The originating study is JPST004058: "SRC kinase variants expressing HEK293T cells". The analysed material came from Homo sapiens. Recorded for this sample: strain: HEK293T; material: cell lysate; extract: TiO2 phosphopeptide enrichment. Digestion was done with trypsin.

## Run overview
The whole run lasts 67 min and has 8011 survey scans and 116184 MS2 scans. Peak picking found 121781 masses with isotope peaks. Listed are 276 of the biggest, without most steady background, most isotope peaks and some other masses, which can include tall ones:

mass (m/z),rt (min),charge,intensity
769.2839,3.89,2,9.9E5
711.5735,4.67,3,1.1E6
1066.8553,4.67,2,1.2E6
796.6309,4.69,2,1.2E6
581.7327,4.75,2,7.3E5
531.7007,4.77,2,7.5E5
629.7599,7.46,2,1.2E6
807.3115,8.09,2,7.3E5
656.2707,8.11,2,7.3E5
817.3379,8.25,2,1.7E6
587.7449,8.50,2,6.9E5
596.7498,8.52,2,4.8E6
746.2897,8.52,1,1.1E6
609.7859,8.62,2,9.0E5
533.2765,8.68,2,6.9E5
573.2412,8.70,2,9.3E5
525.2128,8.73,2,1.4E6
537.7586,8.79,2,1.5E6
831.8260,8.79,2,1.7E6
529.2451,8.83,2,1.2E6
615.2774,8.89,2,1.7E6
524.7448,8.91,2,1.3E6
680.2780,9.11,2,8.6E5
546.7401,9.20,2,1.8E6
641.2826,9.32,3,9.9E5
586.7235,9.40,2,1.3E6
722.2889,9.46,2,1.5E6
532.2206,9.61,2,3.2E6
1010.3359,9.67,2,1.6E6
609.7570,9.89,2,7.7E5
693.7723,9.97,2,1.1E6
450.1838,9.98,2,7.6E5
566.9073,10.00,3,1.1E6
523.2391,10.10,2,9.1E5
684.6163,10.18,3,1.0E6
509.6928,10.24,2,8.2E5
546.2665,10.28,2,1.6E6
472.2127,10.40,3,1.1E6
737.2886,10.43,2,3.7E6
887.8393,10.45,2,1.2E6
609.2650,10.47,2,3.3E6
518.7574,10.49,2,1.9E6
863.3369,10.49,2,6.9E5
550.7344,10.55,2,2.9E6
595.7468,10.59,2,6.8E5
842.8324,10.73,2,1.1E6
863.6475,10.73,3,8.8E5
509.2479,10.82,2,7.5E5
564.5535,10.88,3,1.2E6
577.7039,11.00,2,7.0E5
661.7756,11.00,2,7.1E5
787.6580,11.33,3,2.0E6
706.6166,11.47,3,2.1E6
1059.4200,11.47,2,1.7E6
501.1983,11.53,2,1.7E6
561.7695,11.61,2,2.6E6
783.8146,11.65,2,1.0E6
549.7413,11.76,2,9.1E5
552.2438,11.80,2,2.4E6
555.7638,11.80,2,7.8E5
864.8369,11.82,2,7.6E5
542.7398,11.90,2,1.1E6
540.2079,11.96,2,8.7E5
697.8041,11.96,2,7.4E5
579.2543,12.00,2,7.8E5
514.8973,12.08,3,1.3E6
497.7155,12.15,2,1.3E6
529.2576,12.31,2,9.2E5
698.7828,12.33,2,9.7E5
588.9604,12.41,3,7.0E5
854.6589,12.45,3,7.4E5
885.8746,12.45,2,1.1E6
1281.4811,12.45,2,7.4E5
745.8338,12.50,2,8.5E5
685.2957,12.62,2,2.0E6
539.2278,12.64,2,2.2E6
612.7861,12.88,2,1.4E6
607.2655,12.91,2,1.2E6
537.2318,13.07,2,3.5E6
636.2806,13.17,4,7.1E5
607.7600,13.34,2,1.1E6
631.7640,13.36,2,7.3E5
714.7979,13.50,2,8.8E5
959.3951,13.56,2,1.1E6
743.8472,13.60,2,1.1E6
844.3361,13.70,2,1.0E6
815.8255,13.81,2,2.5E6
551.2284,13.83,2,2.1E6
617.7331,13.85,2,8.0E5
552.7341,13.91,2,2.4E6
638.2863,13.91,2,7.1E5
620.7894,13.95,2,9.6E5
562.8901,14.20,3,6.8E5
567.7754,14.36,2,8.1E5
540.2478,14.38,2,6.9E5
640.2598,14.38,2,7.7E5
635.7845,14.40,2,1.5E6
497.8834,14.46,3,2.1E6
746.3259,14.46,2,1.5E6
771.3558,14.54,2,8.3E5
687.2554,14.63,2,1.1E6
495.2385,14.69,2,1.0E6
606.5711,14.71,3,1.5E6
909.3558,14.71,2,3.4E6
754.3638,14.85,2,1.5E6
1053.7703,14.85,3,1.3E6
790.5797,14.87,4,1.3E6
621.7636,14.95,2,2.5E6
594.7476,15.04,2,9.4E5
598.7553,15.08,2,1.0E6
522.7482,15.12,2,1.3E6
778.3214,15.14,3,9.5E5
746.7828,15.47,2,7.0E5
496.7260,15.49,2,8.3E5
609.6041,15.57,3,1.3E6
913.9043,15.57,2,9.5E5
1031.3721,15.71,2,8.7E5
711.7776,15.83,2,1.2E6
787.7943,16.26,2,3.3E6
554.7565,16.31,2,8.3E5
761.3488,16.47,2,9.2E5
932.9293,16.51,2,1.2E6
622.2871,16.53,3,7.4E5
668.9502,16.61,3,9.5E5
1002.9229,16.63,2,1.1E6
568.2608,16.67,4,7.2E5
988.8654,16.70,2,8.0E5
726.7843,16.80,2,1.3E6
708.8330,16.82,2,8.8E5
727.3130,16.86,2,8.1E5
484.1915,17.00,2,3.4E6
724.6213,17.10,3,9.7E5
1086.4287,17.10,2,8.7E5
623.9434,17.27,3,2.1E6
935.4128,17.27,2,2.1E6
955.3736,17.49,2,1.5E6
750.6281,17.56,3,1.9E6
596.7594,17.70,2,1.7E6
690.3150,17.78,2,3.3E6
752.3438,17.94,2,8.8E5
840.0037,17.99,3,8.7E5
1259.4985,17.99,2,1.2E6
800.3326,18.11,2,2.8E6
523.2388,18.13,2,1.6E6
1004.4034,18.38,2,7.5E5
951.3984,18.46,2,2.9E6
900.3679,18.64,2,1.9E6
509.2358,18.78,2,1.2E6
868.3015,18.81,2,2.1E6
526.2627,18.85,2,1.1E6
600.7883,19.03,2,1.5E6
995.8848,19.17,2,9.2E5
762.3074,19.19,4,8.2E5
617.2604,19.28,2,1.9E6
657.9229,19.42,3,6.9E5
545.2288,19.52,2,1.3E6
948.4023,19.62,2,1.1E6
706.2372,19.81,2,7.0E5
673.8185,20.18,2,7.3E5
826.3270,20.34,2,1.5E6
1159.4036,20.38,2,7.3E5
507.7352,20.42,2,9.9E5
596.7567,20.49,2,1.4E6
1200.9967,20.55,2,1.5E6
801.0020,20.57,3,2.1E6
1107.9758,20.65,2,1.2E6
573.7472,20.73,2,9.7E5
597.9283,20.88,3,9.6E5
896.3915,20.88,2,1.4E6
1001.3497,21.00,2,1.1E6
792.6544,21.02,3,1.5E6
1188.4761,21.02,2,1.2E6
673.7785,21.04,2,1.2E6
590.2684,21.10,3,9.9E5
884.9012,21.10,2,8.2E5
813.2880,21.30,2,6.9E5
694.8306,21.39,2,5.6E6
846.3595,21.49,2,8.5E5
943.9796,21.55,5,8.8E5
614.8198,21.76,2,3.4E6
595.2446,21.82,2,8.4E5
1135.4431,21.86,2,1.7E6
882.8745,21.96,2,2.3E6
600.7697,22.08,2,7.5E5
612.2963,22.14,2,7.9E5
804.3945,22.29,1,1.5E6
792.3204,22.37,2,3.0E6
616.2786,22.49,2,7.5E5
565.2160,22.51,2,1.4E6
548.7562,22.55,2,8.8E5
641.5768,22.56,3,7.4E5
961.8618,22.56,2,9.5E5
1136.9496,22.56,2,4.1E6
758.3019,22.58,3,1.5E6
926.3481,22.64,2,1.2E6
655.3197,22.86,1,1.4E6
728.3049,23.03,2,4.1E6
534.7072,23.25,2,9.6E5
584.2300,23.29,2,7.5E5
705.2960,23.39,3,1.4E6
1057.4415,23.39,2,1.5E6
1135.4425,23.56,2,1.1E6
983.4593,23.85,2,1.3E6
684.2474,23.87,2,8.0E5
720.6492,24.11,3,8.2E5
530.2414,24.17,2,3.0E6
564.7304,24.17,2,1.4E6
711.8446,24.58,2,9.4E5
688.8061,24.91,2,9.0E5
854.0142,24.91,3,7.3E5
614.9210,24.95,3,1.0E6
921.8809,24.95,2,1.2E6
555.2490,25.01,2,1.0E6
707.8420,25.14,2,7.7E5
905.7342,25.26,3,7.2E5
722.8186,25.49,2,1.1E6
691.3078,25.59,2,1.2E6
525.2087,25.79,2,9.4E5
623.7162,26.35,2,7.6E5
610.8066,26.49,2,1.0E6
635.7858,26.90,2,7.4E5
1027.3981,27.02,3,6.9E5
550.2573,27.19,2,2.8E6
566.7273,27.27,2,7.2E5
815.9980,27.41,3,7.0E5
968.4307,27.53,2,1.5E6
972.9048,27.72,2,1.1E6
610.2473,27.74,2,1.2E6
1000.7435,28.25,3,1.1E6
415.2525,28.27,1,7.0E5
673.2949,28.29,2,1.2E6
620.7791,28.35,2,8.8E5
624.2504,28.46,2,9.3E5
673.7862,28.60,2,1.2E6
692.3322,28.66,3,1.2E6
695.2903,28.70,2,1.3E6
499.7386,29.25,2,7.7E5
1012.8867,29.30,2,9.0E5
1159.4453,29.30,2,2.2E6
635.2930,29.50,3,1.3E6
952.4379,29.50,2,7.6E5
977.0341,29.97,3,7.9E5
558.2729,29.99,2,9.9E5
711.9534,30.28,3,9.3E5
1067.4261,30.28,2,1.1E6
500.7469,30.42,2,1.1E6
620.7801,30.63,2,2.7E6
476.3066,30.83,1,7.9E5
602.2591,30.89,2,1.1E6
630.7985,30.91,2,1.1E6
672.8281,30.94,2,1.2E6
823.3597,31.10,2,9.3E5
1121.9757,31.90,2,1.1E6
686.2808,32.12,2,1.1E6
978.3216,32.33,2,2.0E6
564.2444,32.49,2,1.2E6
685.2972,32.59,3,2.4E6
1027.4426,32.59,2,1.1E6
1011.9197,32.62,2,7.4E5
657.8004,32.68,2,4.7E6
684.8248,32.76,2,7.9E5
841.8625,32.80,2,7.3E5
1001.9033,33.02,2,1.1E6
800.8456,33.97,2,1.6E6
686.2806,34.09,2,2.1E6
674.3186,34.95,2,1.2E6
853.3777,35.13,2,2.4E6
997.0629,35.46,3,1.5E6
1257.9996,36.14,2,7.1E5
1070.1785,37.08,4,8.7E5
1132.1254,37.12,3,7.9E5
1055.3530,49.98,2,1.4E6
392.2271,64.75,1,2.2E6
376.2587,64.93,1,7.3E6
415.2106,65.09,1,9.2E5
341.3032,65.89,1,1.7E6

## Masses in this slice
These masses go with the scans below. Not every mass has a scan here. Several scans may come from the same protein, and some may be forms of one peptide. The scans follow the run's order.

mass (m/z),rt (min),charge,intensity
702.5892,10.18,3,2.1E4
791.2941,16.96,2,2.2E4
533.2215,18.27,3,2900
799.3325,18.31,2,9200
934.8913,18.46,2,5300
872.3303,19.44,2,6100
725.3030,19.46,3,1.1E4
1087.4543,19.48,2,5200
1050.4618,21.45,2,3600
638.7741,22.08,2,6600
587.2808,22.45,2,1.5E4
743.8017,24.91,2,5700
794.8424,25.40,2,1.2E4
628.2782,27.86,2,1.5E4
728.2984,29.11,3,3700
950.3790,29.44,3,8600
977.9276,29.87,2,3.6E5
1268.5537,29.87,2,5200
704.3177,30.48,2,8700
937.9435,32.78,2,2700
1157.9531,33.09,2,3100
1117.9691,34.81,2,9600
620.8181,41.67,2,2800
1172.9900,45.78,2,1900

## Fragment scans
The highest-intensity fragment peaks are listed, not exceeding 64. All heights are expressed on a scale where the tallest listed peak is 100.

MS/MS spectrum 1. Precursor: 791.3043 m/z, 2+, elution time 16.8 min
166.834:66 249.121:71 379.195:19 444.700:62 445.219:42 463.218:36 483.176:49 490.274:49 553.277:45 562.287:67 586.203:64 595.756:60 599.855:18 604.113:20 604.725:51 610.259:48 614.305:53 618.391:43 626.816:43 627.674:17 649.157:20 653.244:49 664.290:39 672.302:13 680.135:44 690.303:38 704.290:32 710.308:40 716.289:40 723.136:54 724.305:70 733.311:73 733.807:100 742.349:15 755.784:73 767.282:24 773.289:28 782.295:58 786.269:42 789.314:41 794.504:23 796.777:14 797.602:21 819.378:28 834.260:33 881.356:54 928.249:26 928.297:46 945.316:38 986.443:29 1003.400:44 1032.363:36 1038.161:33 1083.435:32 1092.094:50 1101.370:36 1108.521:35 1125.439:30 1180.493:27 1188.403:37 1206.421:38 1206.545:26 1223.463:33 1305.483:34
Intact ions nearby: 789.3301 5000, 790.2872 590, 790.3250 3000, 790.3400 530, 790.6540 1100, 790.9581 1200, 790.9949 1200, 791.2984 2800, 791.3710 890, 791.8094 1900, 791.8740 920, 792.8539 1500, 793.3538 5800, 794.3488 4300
Ranking:
1) EFVSSDESS(ph)SGENK [low]
2) EFVSSDESSS(ph)GENK [very low]
3) EFVSSDES(ph)SSGENK [very low]
Annotation for the first candidate:
m/z 249.12: a2
m/z 463.22: b4
m/z 653.24: y12^2
m/z 690.30: y7-98
m/z 782.30: prec-18^2
m/z 881.36: b8
m/z 1032.36: y9
m/z 1101.37: y10-18
m/z 1188.40: y11-18
m/z 1206.42: y11
m/z 1223.46: b12-98
m/z 1305.48: y12

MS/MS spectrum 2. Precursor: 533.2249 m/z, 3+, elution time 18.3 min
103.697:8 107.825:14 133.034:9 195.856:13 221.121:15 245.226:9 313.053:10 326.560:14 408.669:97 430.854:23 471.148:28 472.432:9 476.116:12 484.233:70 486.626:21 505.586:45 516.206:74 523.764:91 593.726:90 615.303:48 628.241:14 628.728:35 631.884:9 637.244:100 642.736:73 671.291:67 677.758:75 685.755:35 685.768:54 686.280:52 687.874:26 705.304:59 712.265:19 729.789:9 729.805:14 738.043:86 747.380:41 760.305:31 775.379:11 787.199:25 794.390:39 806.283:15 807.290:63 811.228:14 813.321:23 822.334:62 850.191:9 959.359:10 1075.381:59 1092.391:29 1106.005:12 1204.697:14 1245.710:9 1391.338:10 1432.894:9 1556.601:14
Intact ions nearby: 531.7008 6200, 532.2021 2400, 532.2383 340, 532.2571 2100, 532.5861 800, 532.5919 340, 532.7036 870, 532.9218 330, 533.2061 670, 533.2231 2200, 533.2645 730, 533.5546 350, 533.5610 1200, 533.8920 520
Ranking:
1) NLPSGY(ph)GY(ph)RPASR [fairly high]
Annotation:
m/z 593.73: y9^2
m/z 628.24: y10-18^2
m/z 628.73: y10-17^2
m/z 637.24: y10^2
m/z 685.77: y11^2
m/z 712.27: b6

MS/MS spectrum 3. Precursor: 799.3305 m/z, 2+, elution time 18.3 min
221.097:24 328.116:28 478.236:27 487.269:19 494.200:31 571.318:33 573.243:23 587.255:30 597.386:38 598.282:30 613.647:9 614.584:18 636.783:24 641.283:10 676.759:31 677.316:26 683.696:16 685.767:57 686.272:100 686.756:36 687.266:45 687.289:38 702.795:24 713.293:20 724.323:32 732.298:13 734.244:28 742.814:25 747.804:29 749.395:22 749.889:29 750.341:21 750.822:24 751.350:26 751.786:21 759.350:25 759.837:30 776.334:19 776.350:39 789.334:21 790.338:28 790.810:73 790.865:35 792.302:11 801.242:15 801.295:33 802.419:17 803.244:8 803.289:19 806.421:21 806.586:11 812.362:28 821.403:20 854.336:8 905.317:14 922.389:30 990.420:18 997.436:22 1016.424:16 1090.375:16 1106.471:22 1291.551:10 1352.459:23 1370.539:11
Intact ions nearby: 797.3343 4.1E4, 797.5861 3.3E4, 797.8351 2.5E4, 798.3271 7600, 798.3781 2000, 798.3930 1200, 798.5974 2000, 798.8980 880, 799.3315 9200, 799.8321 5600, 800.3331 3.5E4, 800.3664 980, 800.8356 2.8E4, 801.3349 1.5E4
Ranking:
1) NLPS(ph)GY(ph)GYRPASR [low]
2) NLPS(ph)GYGY(ph)RPASR [very low]
Annotation for the first candidate:
m/z 636.78: y11-98^2
m/z 676.76: y11-18^2
m/z 685.77: y11^2
m/z 749.40: y6
m/z 750.34: prec-98^2
m/z 790.34: prec-18^2
m/z 790.81: prec-17^2
m/z 806.42: y7
m/z 1106.47: y9
m/z 1370.54: y11

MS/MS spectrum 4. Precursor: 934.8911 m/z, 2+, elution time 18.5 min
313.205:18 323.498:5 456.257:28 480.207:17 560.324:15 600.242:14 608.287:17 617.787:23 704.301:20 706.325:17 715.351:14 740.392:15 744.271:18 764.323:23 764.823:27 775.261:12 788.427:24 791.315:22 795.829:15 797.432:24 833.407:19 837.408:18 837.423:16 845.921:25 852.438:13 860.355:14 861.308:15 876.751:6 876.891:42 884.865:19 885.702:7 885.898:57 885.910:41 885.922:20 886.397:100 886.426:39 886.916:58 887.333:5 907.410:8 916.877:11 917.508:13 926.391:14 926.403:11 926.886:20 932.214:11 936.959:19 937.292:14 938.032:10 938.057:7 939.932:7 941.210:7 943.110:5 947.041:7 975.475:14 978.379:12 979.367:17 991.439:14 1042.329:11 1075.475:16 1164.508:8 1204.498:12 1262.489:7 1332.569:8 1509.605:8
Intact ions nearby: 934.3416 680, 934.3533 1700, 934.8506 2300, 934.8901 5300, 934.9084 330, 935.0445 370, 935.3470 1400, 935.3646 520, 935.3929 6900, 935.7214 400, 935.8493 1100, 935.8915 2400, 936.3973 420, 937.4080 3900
Ranking:
1) RRS(ph)GEQITSS(ph)PVS(ph)PK [low]
2) RRS(ph)GEQITS(ph)SPVS(ph)PK [very low]
3) RRSGEQIT(ph)SS(ph)PVS(ph)PK [very low]
4) RRSGEQITS(ph)S(ph)PVS(ph)PK [very low]
Annotation for the first candidate:
m/z 313.21: b2
m/z 480.21: b3
m/z 617.79: y11-98^2
m/z 764.32: b13-98^2
m/z 764.82: b13-98^2+i
m/z 861.31: y7
m/z 885.90: prec-98^2
m/z 886.40: prec-98^2+i
m/z 907.41: b7
m/z 926.39: prec-17^2
m/z 926.89: prec-17^2+i
m/z 991.44: b8-17
m/z 1164.51: b10-98
m/z 1262.49: b10
m/z 1332.57: y11

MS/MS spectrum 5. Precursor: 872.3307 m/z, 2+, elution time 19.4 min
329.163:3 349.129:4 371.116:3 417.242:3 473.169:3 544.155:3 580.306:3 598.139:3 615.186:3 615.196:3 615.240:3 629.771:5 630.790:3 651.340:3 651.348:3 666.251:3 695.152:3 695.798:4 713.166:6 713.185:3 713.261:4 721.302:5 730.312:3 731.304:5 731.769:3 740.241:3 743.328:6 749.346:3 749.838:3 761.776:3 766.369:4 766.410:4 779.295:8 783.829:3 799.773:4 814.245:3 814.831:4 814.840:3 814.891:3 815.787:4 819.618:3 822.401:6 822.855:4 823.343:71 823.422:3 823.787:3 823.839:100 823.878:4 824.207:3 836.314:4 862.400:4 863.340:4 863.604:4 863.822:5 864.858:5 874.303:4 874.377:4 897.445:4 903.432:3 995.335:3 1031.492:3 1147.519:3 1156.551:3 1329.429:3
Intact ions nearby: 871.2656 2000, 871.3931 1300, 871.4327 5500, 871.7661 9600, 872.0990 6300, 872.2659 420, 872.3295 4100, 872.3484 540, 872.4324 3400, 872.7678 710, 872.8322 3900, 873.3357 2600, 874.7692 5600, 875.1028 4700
Ranking:
1) ADS(ph)DEDQHDAYLER [high]
Annotation:
m/z 371.12: b4-98
m/z 417.24: y3
m/z 580.31: y4
m/z 598.14: b5
m/z 615.19: b6-98
m/z 629.77: y10-17^2
m/z 651.35: y5
m/z 695.15: b6-18
m/z 695.80: y11^2
m/z 713.17: b6
m/z 730.31: y12-98^2
m/z 749.35: y6-17
m/z 766.37: y6
m/z 779.30: y12^2
m/z 823.34: prec-98^2
m/z 823.84: prec-98^2+i
m/z 824.21: b7-17
m/z 863.82: prec-17^2
m/z 903.43: y7
m/z 995.34: b9-98
m/z 1031.49: y8

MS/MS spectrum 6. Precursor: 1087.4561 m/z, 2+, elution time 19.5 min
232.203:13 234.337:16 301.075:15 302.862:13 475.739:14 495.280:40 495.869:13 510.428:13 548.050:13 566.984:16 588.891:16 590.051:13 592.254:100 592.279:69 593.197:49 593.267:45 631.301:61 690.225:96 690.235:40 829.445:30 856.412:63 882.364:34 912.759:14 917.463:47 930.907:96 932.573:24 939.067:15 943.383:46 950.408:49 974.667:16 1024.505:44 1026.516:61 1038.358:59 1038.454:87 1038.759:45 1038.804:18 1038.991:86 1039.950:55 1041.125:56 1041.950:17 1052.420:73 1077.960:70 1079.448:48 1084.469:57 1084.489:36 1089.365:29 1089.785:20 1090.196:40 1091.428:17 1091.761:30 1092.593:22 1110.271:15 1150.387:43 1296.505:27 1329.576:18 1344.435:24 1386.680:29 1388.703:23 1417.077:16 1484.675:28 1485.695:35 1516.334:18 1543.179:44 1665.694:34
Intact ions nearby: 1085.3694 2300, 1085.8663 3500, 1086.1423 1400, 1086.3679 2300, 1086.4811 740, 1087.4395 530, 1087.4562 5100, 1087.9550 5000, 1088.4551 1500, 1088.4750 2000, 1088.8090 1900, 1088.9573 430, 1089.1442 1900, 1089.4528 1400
Ranking:
1) AKT(ph)QT(ph)PPVS(ph)PAPQPTEER [medium]
Annotation:
m/z 592.25: b5-98
m/z 631.30: y5
m/z 690.23: b5
m/z 856.41: y7
m/z 1024.51: y9
m/z 1038.45: prec-98^2
m/z 1052.42: b9-98
m/z 1150.39: b9
m/z 1386.68: y13-98
m/z 1484.68: y13
m/z 1665.69: y14

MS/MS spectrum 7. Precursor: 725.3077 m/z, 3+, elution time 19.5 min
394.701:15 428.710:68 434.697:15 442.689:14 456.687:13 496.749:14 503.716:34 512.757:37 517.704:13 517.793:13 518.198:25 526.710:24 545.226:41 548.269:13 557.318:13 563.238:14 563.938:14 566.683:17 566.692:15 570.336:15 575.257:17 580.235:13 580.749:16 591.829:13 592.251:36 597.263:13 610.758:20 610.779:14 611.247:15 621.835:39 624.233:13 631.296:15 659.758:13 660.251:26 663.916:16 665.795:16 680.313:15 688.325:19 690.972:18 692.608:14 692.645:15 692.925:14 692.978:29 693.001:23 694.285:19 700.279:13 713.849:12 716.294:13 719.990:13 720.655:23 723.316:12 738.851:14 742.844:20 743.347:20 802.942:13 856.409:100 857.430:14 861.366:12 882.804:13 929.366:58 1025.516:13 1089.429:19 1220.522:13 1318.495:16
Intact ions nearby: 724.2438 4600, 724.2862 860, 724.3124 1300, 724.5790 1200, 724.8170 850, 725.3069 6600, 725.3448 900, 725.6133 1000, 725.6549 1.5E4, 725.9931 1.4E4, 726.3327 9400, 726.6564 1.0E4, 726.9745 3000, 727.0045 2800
Ranking:
1) AKT(ph)QT(ph)PPVS(ph)PAPQPTEER [very low]
Annotation:
m/z 428.71: y7^2
m/z 512.76: y9^2
m/z 526.71: b9-98^2
m/z 566.69: b9-18^2
m/z 592.25: b5-98
m/z 610.76: b11-98^2
m/z 624.23: b10^2
m/z 631.30: y5
m/z 659.76: b11^2
m/z 692.65: prec-98^3
m/z 692.98: prec-98^3+i
m/z 723.32: b13-98^2
m/z 742.84: y13^2
m/z 743.35: y13^2+i
m/z 856.41: y7
m/z 1220.52: b11-98
m/z 1318.50: b11

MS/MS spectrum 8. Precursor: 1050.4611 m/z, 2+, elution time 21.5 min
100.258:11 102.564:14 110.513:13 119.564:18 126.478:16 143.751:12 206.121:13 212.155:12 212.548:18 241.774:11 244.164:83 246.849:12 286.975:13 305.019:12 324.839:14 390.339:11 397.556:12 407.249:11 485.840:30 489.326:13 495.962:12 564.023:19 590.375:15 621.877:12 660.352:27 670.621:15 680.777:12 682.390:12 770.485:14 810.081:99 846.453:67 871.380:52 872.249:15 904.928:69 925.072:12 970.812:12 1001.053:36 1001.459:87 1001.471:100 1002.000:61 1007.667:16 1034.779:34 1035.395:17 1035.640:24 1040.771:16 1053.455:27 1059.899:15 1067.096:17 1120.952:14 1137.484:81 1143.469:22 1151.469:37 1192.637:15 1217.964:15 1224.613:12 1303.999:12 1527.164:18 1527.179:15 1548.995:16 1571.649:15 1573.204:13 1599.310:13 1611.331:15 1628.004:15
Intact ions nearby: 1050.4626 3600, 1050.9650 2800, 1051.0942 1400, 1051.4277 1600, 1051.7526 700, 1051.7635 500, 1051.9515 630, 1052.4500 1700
Ranking:
1) KANDEANQS(ph)DTSVSLSEPK [low]
2) KANDEANQSDT(ph)SVSLSEPK [very low]
Annotation for the first candidate:
m/z 244.16: y2
m/z 660.35: y6
m/z 846.45: y8
m/z 871.38: b8
m/z 1001.47: prec-98^2

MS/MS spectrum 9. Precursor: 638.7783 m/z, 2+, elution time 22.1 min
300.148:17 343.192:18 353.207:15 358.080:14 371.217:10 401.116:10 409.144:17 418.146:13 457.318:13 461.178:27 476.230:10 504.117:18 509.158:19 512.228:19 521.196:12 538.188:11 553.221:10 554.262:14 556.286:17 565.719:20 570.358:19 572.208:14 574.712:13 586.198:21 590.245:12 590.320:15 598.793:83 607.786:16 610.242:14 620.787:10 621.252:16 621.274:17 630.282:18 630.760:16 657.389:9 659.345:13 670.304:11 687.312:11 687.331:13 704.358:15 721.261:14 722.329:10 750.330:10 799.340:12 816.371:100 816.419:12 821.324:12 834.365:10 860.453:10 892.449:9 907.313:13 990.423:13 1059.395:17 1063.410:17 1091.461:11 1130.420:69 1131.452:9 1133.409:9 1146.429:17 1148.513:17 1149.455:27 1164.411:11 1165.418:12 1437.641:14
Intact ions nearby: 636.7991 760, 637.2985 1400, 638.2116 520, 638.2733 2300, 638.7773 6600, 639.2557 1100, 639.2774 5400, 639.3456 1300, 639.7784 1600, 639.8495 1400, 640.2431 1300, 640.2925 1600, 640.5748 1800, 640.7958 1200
Ranking:
1) GRNDLMEY(ph)AK [high]
Annotation:
m/z 461.18: y3
m/z 504.12: internal MEY(ph)
m/z 521.20: b8-18^2
m/z 556.29: b5
m/z 565.72: b9^2
m/z 572.21: y4-18
m/z 670.30: b6-17
m/z 687.33: b6
m/z 721.26: y5
m/z 799.34: b7-17
m/z 816.37: b7
m/z 1059.40: b8
m/z 1063.41: y8
m/z 1130.42: b9

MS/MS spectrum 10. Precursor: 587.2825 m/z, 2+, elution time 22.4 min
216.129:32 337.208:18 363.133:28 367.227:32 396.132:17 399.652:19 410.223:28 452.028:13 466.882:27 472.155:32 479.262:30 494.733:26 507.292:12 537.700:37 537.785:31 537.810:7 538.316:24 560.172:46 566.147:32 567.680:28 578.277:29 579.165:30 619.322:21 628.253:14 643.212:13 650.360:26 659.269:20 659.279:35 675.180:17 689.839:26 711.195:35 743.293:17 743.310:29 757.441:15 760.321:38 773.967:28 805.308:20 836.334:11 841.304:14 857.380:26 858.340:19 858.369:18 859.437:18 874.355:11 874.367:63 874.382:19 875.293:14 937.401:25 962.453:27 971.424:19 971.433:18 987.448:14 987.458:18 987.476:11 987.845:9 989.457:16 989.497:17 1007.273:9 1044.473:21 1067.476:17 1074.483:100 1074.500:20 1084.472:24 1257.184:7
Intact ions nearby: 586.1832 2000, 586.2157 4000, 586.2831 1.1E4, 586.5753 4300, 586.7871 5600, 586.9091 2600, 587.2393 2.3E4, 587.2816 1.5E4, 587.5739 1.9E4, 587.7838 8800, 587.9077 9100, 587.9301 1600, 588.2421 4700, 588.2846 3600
Ranking:
1) VSLNTY(ph)TPAK [high]
Annotation:
m/z 578.28: prec-18^2
m/z 659.28: y5
m/z 743.29: y6-17
m/z 760.32: y6
m/z 874.37: y7
m/z 987.46: y8
m/z 1074.48: y9

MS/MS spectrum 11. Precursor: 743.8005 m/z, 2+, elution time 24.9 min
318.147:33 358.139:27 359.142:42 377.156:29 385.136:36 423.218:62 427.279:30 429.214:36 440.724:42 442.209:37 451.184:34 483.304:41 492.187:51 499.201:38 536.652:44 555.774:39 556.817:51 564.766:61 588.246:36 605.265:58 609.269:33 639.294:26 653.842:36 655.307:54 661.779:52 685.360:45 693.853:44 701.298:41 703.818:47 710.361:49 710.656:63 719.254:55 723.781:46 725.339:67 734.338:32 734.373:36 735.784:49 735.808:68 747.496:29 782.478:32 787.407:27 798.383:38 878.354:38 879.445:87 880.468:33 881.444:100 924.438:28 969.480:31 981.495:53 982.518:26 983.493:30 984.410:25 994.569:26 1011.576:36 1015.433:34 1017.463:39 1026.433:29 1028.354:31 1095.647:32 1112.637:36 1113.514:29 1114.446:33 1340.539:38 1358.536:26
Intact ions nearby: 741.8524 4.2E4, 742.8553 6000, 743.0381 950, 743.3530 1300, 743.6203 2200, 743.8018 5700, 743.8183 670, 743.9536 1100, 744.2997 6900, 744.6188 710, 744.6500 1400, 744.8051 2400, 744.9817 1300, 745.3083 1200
Ranking:
1) Y(ph)DGFRESEFEK [fairly high]
Annotation:
m/z 423.22: y3
m/z 564.77: y9^2
m/z 639.29: y5
m/z 719.25: b5
m/z 924.44: y7

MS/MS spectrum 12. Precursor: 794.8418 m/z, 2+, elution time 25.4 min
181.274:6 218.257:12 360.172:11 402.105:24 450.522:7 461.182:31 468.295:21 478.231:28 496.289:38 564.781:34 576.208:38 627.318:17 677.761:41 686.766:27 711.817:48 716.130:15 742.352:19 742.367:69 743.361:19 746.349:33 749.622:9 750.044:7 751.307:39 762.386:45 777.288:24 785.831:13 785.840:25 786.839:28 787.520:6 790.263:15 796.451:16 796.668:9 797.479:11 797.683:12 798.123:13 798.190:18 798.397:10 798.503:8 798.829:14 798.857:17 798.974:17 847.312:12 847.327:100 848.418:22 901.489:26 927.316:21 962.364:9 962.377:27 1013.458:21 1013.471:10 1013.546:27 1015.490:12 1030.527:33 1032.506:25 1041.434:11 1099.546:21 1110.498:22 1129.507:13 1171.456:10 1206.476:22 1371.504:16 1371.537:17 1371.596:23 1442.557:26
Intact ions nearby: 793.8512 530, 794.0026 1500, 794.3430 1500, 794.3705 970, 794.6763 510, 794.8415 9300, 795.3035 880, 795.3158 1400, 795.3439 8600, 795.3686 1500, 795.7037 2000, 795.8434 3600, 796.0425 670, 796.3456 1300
Ranking:
1) PREIMDAAEDY(ph)AK [high]
Annotation:
m/z 461.18: y3
m/z 468.30: a4
m/z 496.29: b4
m/z 576.21: y4
m/z 627.32: b5
m/z 677.76: b11-17^2
m/z 742.35: b6
m/z 785.83: prec-18^2
m/z 847.33: y7
m/z 962.36: y8
m/z 1013.47: b9
m/z 1110.50: b10-18
m/z 1206.48: y10
m/z 1371.54: b11
m/z 1442.56: b12

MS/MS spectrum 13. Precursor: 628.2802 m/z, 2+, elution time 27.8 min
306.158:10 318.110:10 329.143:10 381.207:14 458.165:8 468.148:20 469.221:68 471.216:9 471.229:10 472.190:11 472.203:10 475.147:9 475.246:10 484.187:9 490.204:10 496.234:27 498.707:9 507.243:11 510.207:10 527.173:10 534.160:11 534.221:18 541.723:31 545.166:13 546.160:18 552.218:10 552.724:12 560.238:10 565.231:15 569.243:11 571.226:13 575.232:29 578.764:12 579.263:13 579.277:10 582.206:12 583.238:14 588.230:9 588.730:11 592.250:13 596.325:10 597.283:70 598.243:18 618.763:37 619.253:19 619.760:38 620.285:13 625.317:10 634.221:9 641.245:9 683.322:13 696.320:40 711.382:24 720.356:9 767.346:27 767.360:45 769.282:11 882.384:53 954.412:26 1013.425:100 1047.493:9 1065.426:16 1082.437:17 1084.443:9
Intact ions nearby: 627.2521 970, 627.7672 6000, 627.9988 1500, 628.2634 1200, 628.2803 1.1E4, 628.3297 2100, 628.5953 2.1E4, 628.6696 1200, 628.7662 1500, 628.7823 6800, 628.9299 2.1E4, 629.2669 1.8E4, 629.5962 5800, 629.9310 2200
Ranking:
1) EIMDAAEDYAK [high]
Annotation:
m/z 318.11: internal MDA
m/z 498.71: y9-17^2
m/z 560.24: b5
m/z 619.76: prec-17^2
m/z 696.32: y6
m/z 767.36: y7
m/z 882.38: y8
m/z 1013.43: y9

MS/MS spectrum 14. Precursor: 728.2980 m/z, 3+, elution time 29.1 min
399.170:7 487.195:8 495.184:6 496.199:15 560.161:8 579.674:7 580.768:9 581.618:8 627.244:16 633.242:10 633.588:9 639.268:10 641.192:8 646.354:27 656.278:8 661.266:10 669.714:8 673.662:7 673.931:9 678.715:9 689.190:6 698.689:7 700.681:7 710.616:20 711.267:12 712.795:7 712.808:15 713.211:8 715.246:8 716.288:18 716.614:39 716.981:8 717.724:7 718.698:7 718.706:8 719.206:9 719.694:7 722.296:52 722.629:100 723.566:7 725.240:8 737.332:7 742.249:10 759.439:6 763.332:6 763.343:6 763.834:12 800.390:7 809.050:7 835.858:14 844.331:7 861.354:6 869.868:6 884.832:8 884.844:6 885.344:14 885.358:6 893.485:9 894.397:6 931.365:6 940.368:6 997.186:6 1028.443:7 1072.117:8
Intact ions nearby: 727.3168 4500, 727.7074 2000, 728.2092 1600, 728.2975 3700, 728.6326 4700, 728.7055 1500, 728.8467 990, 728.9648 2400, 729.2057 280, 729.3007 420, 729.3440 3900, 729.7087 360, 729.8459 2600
Ranking:
1) QGTQY(ph)TFSSIEREEY(ph)GK [medium]
2) QGTQY(ph)TFSS(ph)IEREEYGK [very low]
3) QGTQY(ph)TFS(ph)SIEREEYGK [very low]
Annotation for the first candidate:
m/z 487.20: y7-17^2
m/z 639.27: y10^2
m/z 641.19: b5-17
m/z 712.81: y11^2
m/z 722.30: prec-18^3
m/z 722.63: prec-17^3
m/z 742.25: b6-17
m/z 763.33: y12^2
m/z 844.33: y6-17
m/z 861.35: y6
m/z 884.84: y13^2
m/z 940.37: y14-17^2

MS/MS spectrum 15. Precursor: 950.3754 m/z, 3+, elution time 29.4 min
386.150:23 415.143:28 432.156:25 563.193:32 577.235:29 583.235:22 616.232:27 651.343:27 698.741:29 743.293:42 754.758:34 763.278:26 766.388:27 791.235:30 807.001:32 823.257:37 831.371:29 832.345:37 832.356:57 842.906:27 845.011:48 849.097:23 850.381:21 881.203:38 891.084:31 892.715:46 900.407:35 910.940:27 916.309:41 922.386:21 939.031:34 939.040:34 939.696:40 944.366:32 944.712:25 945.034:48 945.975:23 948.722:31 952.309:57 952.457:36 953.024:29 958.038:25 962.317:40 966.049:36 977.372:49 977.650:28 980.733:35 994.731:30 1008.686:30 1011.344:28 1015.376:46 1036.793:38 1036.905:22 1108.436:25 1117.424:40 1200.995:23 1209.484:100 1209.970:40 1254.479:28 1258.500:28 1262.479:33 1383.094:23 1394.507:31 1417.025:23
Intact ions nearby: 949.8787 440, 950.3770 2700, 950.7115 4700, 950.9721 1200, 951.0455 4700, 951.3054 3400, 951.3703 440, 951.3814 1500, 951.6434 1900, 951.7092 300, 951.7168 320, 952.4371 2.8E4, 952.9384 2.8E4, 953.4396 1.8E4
Ranking:
1) EGMNPSYDEYADSDEDQHDAYLER [low]
Annotation:
m/z 432.16: b4
m/z 616.23: b6
m/z 651.34: y5
m/z 766.39: y6
m/z 832.35: y14^2
m/z 944.37: prec-18^3
m/z 944.71: prec-17^3
m/z 1108.44: y18-18^2
m/z 1117.42: y18^2
m/z 1201.00: y20-17^2
m/z 1209.48: y20^2

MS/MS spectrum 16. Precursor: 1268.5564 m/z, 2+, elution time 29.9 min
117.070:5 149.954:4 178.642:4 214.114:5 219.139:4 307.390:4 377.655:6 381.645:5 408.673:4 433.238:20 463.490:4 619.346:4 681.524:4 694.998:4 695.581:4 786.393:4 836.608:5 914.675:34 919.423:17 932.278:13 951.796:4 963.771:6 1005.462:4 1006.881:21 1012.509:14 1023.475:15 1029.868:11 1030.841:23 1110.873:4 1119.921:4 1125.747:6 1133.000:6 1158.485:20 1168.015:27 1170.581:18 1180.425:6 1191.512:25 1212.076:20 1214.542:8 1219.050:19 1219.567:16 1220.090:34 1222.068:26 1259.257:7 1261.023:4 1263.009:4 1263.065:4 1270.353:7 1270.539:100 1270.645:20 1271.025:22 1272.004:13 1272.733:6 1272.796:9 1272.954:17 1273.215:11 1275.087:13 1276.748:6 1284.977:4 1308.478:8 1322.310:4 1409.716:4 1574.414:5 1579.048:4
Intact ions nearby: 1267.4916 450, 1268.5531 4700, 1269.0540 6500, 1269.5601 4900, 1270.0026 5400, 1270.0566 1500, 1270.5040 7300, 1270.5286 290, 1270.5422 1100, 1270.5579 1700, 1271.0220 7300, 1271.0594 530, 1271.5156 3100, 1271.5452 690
Ranking:
1) GPTTGEGALDLSDVHS(ph)PPKS(ph)PEGK [low]
Annotation:
m/z 919.42: y8
m/z 1012.51: b11
m/z 1158.49: b22-17^2
m/z 1191.51: y22^2
m/z 1214.54: b13
m/z 1219.57: prec-98^2

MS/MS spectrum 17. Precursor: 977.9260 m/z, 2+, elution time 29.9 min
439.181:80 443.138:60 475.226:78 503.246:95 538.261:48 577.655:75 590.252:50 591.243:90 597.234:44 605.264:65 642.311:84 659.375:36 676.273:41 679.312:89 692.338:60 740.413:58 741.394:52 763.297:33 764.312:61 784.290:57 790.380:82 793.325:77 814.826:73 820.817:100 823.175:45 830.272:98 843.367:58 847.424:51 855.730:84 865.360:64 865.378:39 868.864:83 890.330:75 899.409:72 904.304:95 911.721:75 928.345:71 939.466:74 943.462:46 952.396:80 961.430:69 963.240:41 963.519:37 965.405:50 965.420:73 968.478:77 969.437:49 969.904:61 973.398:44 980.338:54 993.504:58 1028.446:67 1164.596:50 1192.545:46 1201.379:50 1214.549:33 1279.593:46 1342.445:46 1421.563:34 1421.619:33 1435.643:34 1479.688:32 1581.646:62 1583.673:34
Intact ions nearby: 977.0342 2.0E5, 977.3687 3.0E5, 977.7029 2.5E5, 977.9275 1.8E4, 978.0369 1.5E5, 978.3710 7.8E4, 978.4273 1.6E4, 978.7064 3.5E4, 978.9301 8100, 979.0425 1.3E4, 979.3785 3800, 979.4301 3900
Ranking:
1) NASTFEDVTQVSS(ph)AYQK [low]
2) NASTFEDVTQVS(ph)SAYQK [very low]
3) NASTFEDVTQVSSAY(ph)QK [very low]
Annotation for the first candidate:
m/z 676.27: y5
m/z 763.30: y6
m/z 965.42: b9
m/z 973.40: y8-17
m/z 993.50: y9-98
m/z 1192.55: b11
m/z 1279.59: b12

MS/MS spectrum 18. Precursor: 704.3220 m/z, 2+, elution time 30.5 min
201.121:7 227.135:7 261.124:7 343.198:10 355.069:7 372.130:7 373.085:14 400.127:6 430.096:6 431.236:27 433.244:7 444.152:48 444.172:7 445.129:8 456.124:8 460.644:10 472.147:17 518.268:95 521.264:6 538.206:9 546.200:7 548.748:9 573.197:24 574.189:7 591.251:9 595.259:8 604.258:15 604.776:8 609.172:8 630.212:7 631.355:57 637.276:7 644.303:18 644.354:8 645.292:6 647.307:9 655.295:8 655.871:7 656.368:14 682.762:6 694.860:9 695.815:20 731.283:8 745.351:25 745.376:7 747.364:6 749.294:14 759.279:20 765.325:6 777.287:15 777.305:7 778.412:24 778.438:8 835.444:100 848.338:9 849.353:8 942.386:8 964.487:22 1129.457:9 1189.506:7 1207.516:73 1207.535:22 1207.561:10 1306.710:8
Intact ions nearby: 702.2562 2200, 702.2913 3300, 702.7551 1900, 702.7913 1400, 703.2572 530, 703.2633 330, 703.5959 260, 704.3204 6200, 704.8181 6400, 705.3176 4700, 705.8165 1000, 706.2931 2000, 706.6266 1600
Ranking:
1) TVY(ph)EGFISAQGR [high]
Annotation:
m/z 201.12: b2
m/z 431.24: y4
m/z 444.15: b3
m/z 472.15: internal VY(ph)E
m/z 518.27: y5
m/z 573.20: b4
m/z 595.26: y10-18^2
m/z 604.26: y10^2
m/z 630.21: b5
m/z 631.36: y6
m/z 749.29: a6
m/z 759.28: b6-18
m/z 777.29: b6
m/z 778.41: y7
m/z 835.44: y8
m/z 964.49: y9
m/z 1189.51: y10-18
m/z 1207.52: y10

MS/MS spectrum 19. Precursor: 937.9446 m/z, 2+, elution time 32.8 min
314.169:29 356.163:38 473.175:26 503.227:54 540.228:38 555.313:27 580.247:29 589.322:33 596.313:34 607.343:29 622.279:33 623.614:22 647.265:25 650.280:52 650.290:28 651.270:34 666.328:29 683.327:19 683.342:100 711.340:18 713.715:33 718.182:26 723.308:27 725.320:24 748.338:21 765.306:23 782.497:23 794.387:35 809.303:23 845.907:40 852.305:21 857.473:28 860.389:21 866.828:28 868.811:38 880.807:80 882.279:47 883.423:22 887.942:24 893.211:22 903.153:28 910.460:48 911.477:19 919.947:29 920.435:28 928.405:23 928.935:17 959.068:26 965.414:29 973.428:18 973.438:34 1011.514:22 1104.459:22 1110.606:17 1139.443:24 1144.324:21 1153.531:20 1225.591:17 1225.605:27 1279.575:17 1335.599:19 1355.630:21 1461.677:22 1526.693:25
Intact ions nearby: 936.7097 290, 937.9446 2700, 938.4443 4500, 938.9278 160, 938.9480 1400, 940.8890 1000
Ranking:
1) NASTFEDVTQVSSAYQK [fairly high]
Annotation:
m/z 356.16: b4-18
m/z 503.23: b5-18
m/z 596.31: y5
m/z 650.28: b6
m/z 683.34: y6
m/z 765.31: b7
m/z 910.46: y8
m/z 928.94: prec-18^2
m/z 965.41: b9
m/z 1011.51: y9
m/z 1225.61: y11
m/z 1279.58: b12

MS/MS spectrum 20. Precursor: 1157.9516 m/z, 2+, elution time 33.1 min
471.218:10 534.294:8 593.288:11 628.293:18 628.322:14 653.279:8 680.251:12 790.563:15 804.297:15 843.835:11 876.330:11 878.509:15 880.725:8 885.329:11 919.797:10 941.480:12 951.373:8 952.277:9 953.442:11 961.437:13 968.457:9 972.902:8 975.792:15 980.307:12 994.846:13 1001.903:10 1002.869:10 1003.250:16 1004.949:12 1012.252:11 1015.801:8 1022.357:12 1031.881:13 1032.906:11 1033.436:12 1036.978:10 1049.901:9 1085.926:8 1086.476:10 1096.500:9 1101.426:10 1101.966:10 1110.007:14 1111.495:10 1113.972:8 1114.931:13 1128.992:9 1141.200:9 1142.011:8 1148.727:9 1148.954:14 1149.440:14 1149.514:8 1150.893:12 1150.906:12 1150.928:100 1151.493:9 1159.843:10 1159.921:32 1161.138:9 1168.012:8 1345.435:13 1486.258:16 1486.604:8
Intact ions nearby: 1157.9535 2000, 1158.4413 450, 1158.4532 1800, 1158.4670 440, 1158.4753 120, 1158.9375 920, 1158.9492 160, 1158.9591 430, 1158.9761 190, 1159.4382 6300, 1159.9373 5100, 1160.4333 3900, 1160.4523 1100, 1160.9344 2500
Ranking:
1) GPVSGTEPEPVY(ph)SMEAADY(ph)R [low]
Annotation:
m/z 628.29: b7
m/z 804.30: y6
m/z 1022.36: y8
m/z 1148.95: prec-18^2
m/z 1149.44: prec-17^2

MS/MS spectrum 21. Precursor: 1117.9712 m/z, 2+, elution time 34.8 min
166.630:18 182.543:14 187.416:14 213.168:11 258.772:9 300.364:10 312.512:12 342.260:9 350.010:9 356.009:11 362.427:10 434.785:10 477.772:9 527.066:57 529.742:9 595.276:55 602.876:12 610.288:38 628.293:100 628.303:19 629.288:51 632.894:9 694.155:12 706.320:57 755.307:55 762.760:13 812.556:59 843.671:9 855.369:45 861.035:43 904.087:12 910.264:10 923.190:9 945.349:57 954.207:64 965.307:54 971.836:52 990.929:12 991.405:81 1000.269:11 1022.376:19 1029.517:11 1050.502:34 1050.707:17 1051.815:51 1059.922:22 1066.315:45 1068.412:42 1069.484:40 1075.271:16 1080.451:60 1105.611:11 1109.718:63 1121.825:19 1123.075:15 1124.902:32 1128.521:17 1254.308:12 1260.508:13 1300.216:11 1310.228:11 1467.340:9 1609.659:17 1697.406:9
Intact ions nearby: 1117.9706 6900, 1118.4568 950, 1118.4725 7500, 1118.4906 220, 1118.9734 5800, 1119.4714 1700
Ranking:
1) GPVSGTEPEPVYS(ph)MEAADYR [medium]
2) GPVSGTEPEPVY(ph)SMEAADYR [very low]
Annotation for the first candidate:
m/z 595.28: y5
m/z 610.29: b7-18
m/z 628.29: b7
m/z 706.32: y6-18
m/z 855.37: y7
m/z 991.41: y17^2
m/z 1022.38: y8
m/z 1050.50: b11
m/z 1080.45: y19-18^2

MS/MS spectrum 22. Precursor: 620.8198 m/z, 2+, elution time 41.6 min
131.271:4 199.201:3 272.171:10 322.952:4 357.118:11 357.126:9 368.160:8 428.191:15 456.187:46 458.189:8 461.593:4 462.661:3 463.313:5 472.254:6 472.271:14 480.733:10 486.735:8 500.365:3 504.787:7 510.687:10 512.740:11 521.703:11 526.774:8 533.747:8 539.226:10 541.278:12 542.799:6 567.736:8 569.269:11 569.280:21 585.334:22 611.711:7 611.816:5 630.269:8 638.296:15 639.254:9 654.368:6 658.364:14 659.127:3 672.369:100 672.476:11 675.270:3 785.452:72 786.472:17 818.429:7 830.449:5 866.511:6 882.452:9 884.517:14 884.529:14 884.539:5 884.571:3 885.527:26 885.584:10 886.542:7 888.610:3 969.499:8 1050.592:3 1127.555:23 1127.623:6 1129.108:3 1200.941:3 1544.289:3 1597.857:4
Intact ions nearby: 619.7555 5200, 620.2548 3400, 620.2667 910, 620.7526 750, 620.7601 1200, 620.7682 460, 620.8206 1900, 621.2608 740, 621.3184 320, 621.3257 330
Ranking:
1) IY(ph)VISLAEPR [high]
Annotation:
m/z 272.17: y2
m/z 357.12: b2
m/z 428.19: a3
m/z 456.19: b3
m/z 472.25: y4
m/z 541.28: a4
m/z 569.27: b4
m/z 585.33: y5
m/z 611.82: prec-18^2
m/z 638.30: b5-18
m/z 654.37: y6-18
m/z 672.37: y6
m/z 785.45: y7
m/z 866.51: y8-18
m/z 884.52: y8
m/z 1127.56: y9

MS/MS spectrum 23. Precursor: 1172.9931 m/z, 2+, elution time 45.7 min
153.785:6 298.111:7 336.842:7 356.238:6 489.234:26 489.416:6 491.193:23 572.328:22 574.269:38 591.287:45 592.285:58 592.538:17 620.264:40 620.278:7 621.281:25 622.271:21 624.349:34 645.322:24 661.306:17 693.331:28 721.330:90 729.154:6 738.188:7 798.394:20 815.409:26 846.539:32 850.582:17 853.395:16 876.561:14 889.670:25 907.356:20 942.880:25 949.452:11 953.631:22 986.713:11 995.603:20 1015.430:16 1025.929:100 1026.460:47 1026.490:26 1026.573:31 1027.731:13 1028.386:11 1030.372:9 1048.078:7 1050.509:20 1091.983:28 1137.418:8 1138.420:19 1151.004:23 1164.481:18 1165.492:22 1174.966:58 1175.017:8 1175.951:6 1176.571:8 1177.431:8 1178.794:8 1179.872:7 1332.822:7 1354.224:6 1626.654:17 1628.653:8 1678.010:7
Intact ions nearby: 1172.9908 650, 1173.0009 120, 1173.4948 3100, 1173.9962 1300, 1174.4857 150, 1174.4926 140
Ranking:
1) YMPDLTPQYVDDMDGLY(ph)TK [fairly high]
Annotation:
m/z 491.19: y3
m/z 592.29: a5
m/z 620.28: b5
m/z 661.31: y5
m/z 693.33: a6
m/z 721.33: b6
m/z 907.36: y7
m/z 1025.93: y17^2
m/z 1137.42: y9
m/z 1164.48: prec-17^2

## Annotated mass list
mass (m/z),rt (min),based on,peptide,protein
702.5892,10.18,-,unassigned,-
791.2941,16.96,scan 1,EFVSSDESS(ph)SGENK (site uncertain),SSRP1
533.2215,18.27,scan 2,NLPSGY(ph)GY(ph)RPASR,PPIP5K2
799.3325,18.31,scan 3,NLPS(ph)GY(ph)GYRPASR (uncertain),"PPIP5K2, if the peptide is right"
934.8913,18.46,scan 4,RRS(ph)GEQITSS(ph)PVS(ph)PK (site uncertain),PPIP5K2
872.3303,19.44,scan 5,ADS(ph)DEDQHDAYLER,SSRP1
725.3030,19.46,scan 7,AKT(ph)QT(ph)PPVS(ph)PAPQPTEER (only a guess),"CTTN, if the peptide is right"
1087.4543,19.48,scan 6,AKT(ph)QT(ph)PPVS(ph)PAPQPTEER (uncertain),"CTTN, if the peptide is right"
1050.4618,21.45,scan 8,KANDEANQS(ph)DTSVSLSEPK (uncertain),"CEP43, if the peptide is right"
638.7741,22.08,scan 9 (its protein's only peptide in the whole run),GRNDLMEY(ph)AK,ASS1 (rests on one peptide)
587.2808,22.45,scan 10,VSLNTY(ph)TPAK,PPIP5K2
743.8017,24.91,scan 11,Y(ph)DGFRESEFEK,SSRP1
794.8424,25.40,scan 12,PREIMDAAEDY(ph)AK,DARS1
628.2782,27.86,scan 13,EIMDAAEDYAK,DARS1
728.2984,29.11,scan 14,QGTQY(ph)TFSSIEREEY(ph)GK (site uncertain),SSRP1
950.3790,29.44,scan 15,EGMNPSYDEYADSDEDQHDAYLER (uncertain),"SSRP1, if the peptide is right"
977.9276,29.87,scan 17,NASTFEDVTQVSS(ph)AYQK (site uncertain),CTTN
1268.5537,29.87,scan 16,GPTTGEGALDLSDVHS(ph)PPKS(ph)PEGK (uncertain),"CEP43, if the peptide is right"
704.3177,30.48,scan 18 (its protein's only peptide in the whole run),TVY(ph)EGFISAQGR,FANCL (rests on one peptide)
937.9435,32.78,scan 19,NASTFEDVTQVSSAYQK,CTTN
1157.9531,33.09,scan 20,GPVSGTEPEPVY(ph)SMEAADY(ph)R (uncertain),"CTTN, if the peptide is right"
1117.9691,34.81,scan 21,GPVSGTEPEPVYS(ph)MEAADYR (site uncertain),CTTN
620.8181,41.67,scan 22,IY(ph)VISLAEPR,DARS1
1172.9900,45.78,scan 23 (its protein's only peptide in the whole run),YMPDLTPQYVDDMDGLY(ph)TK,NOL9 (rests on one peptide)

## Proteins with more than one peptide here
- Scans 1, 5, 11 and 14: 4 peptides of FACT complex subunit SSRP1 (SSRP1, Q08945). These scans cover residues 74-84, 397-413, 442-455 and 664-677 of its 709 residues. Scan 15 may belong here too.
- Scans 2, 4 and 10: 3 peptides of Inositol hexakisphosphate and diphosphoinositol-pentakisphosphate kinase 2 (PPIP5K2, O43314). These scans cover residues 905-917, 1004-1018 and 1179-1188 of its 1243 residues. Scan 3 may belong here too.
- Scans 12, 13 and 22: 3 peptides of Aspartate--tRNA ligase, cytoplasmic (DARS1, P14868). These scans cover residues 14-26 and 142-151 of its 501 residues.
- Scans 17, 19 and 21: 2 peptides of Src substrate cortactin (CTTN, Q14247). These scans cover residues 320-336 and 435-454 of its 550 residues. Scans 6, 7 and 20 may belong here too.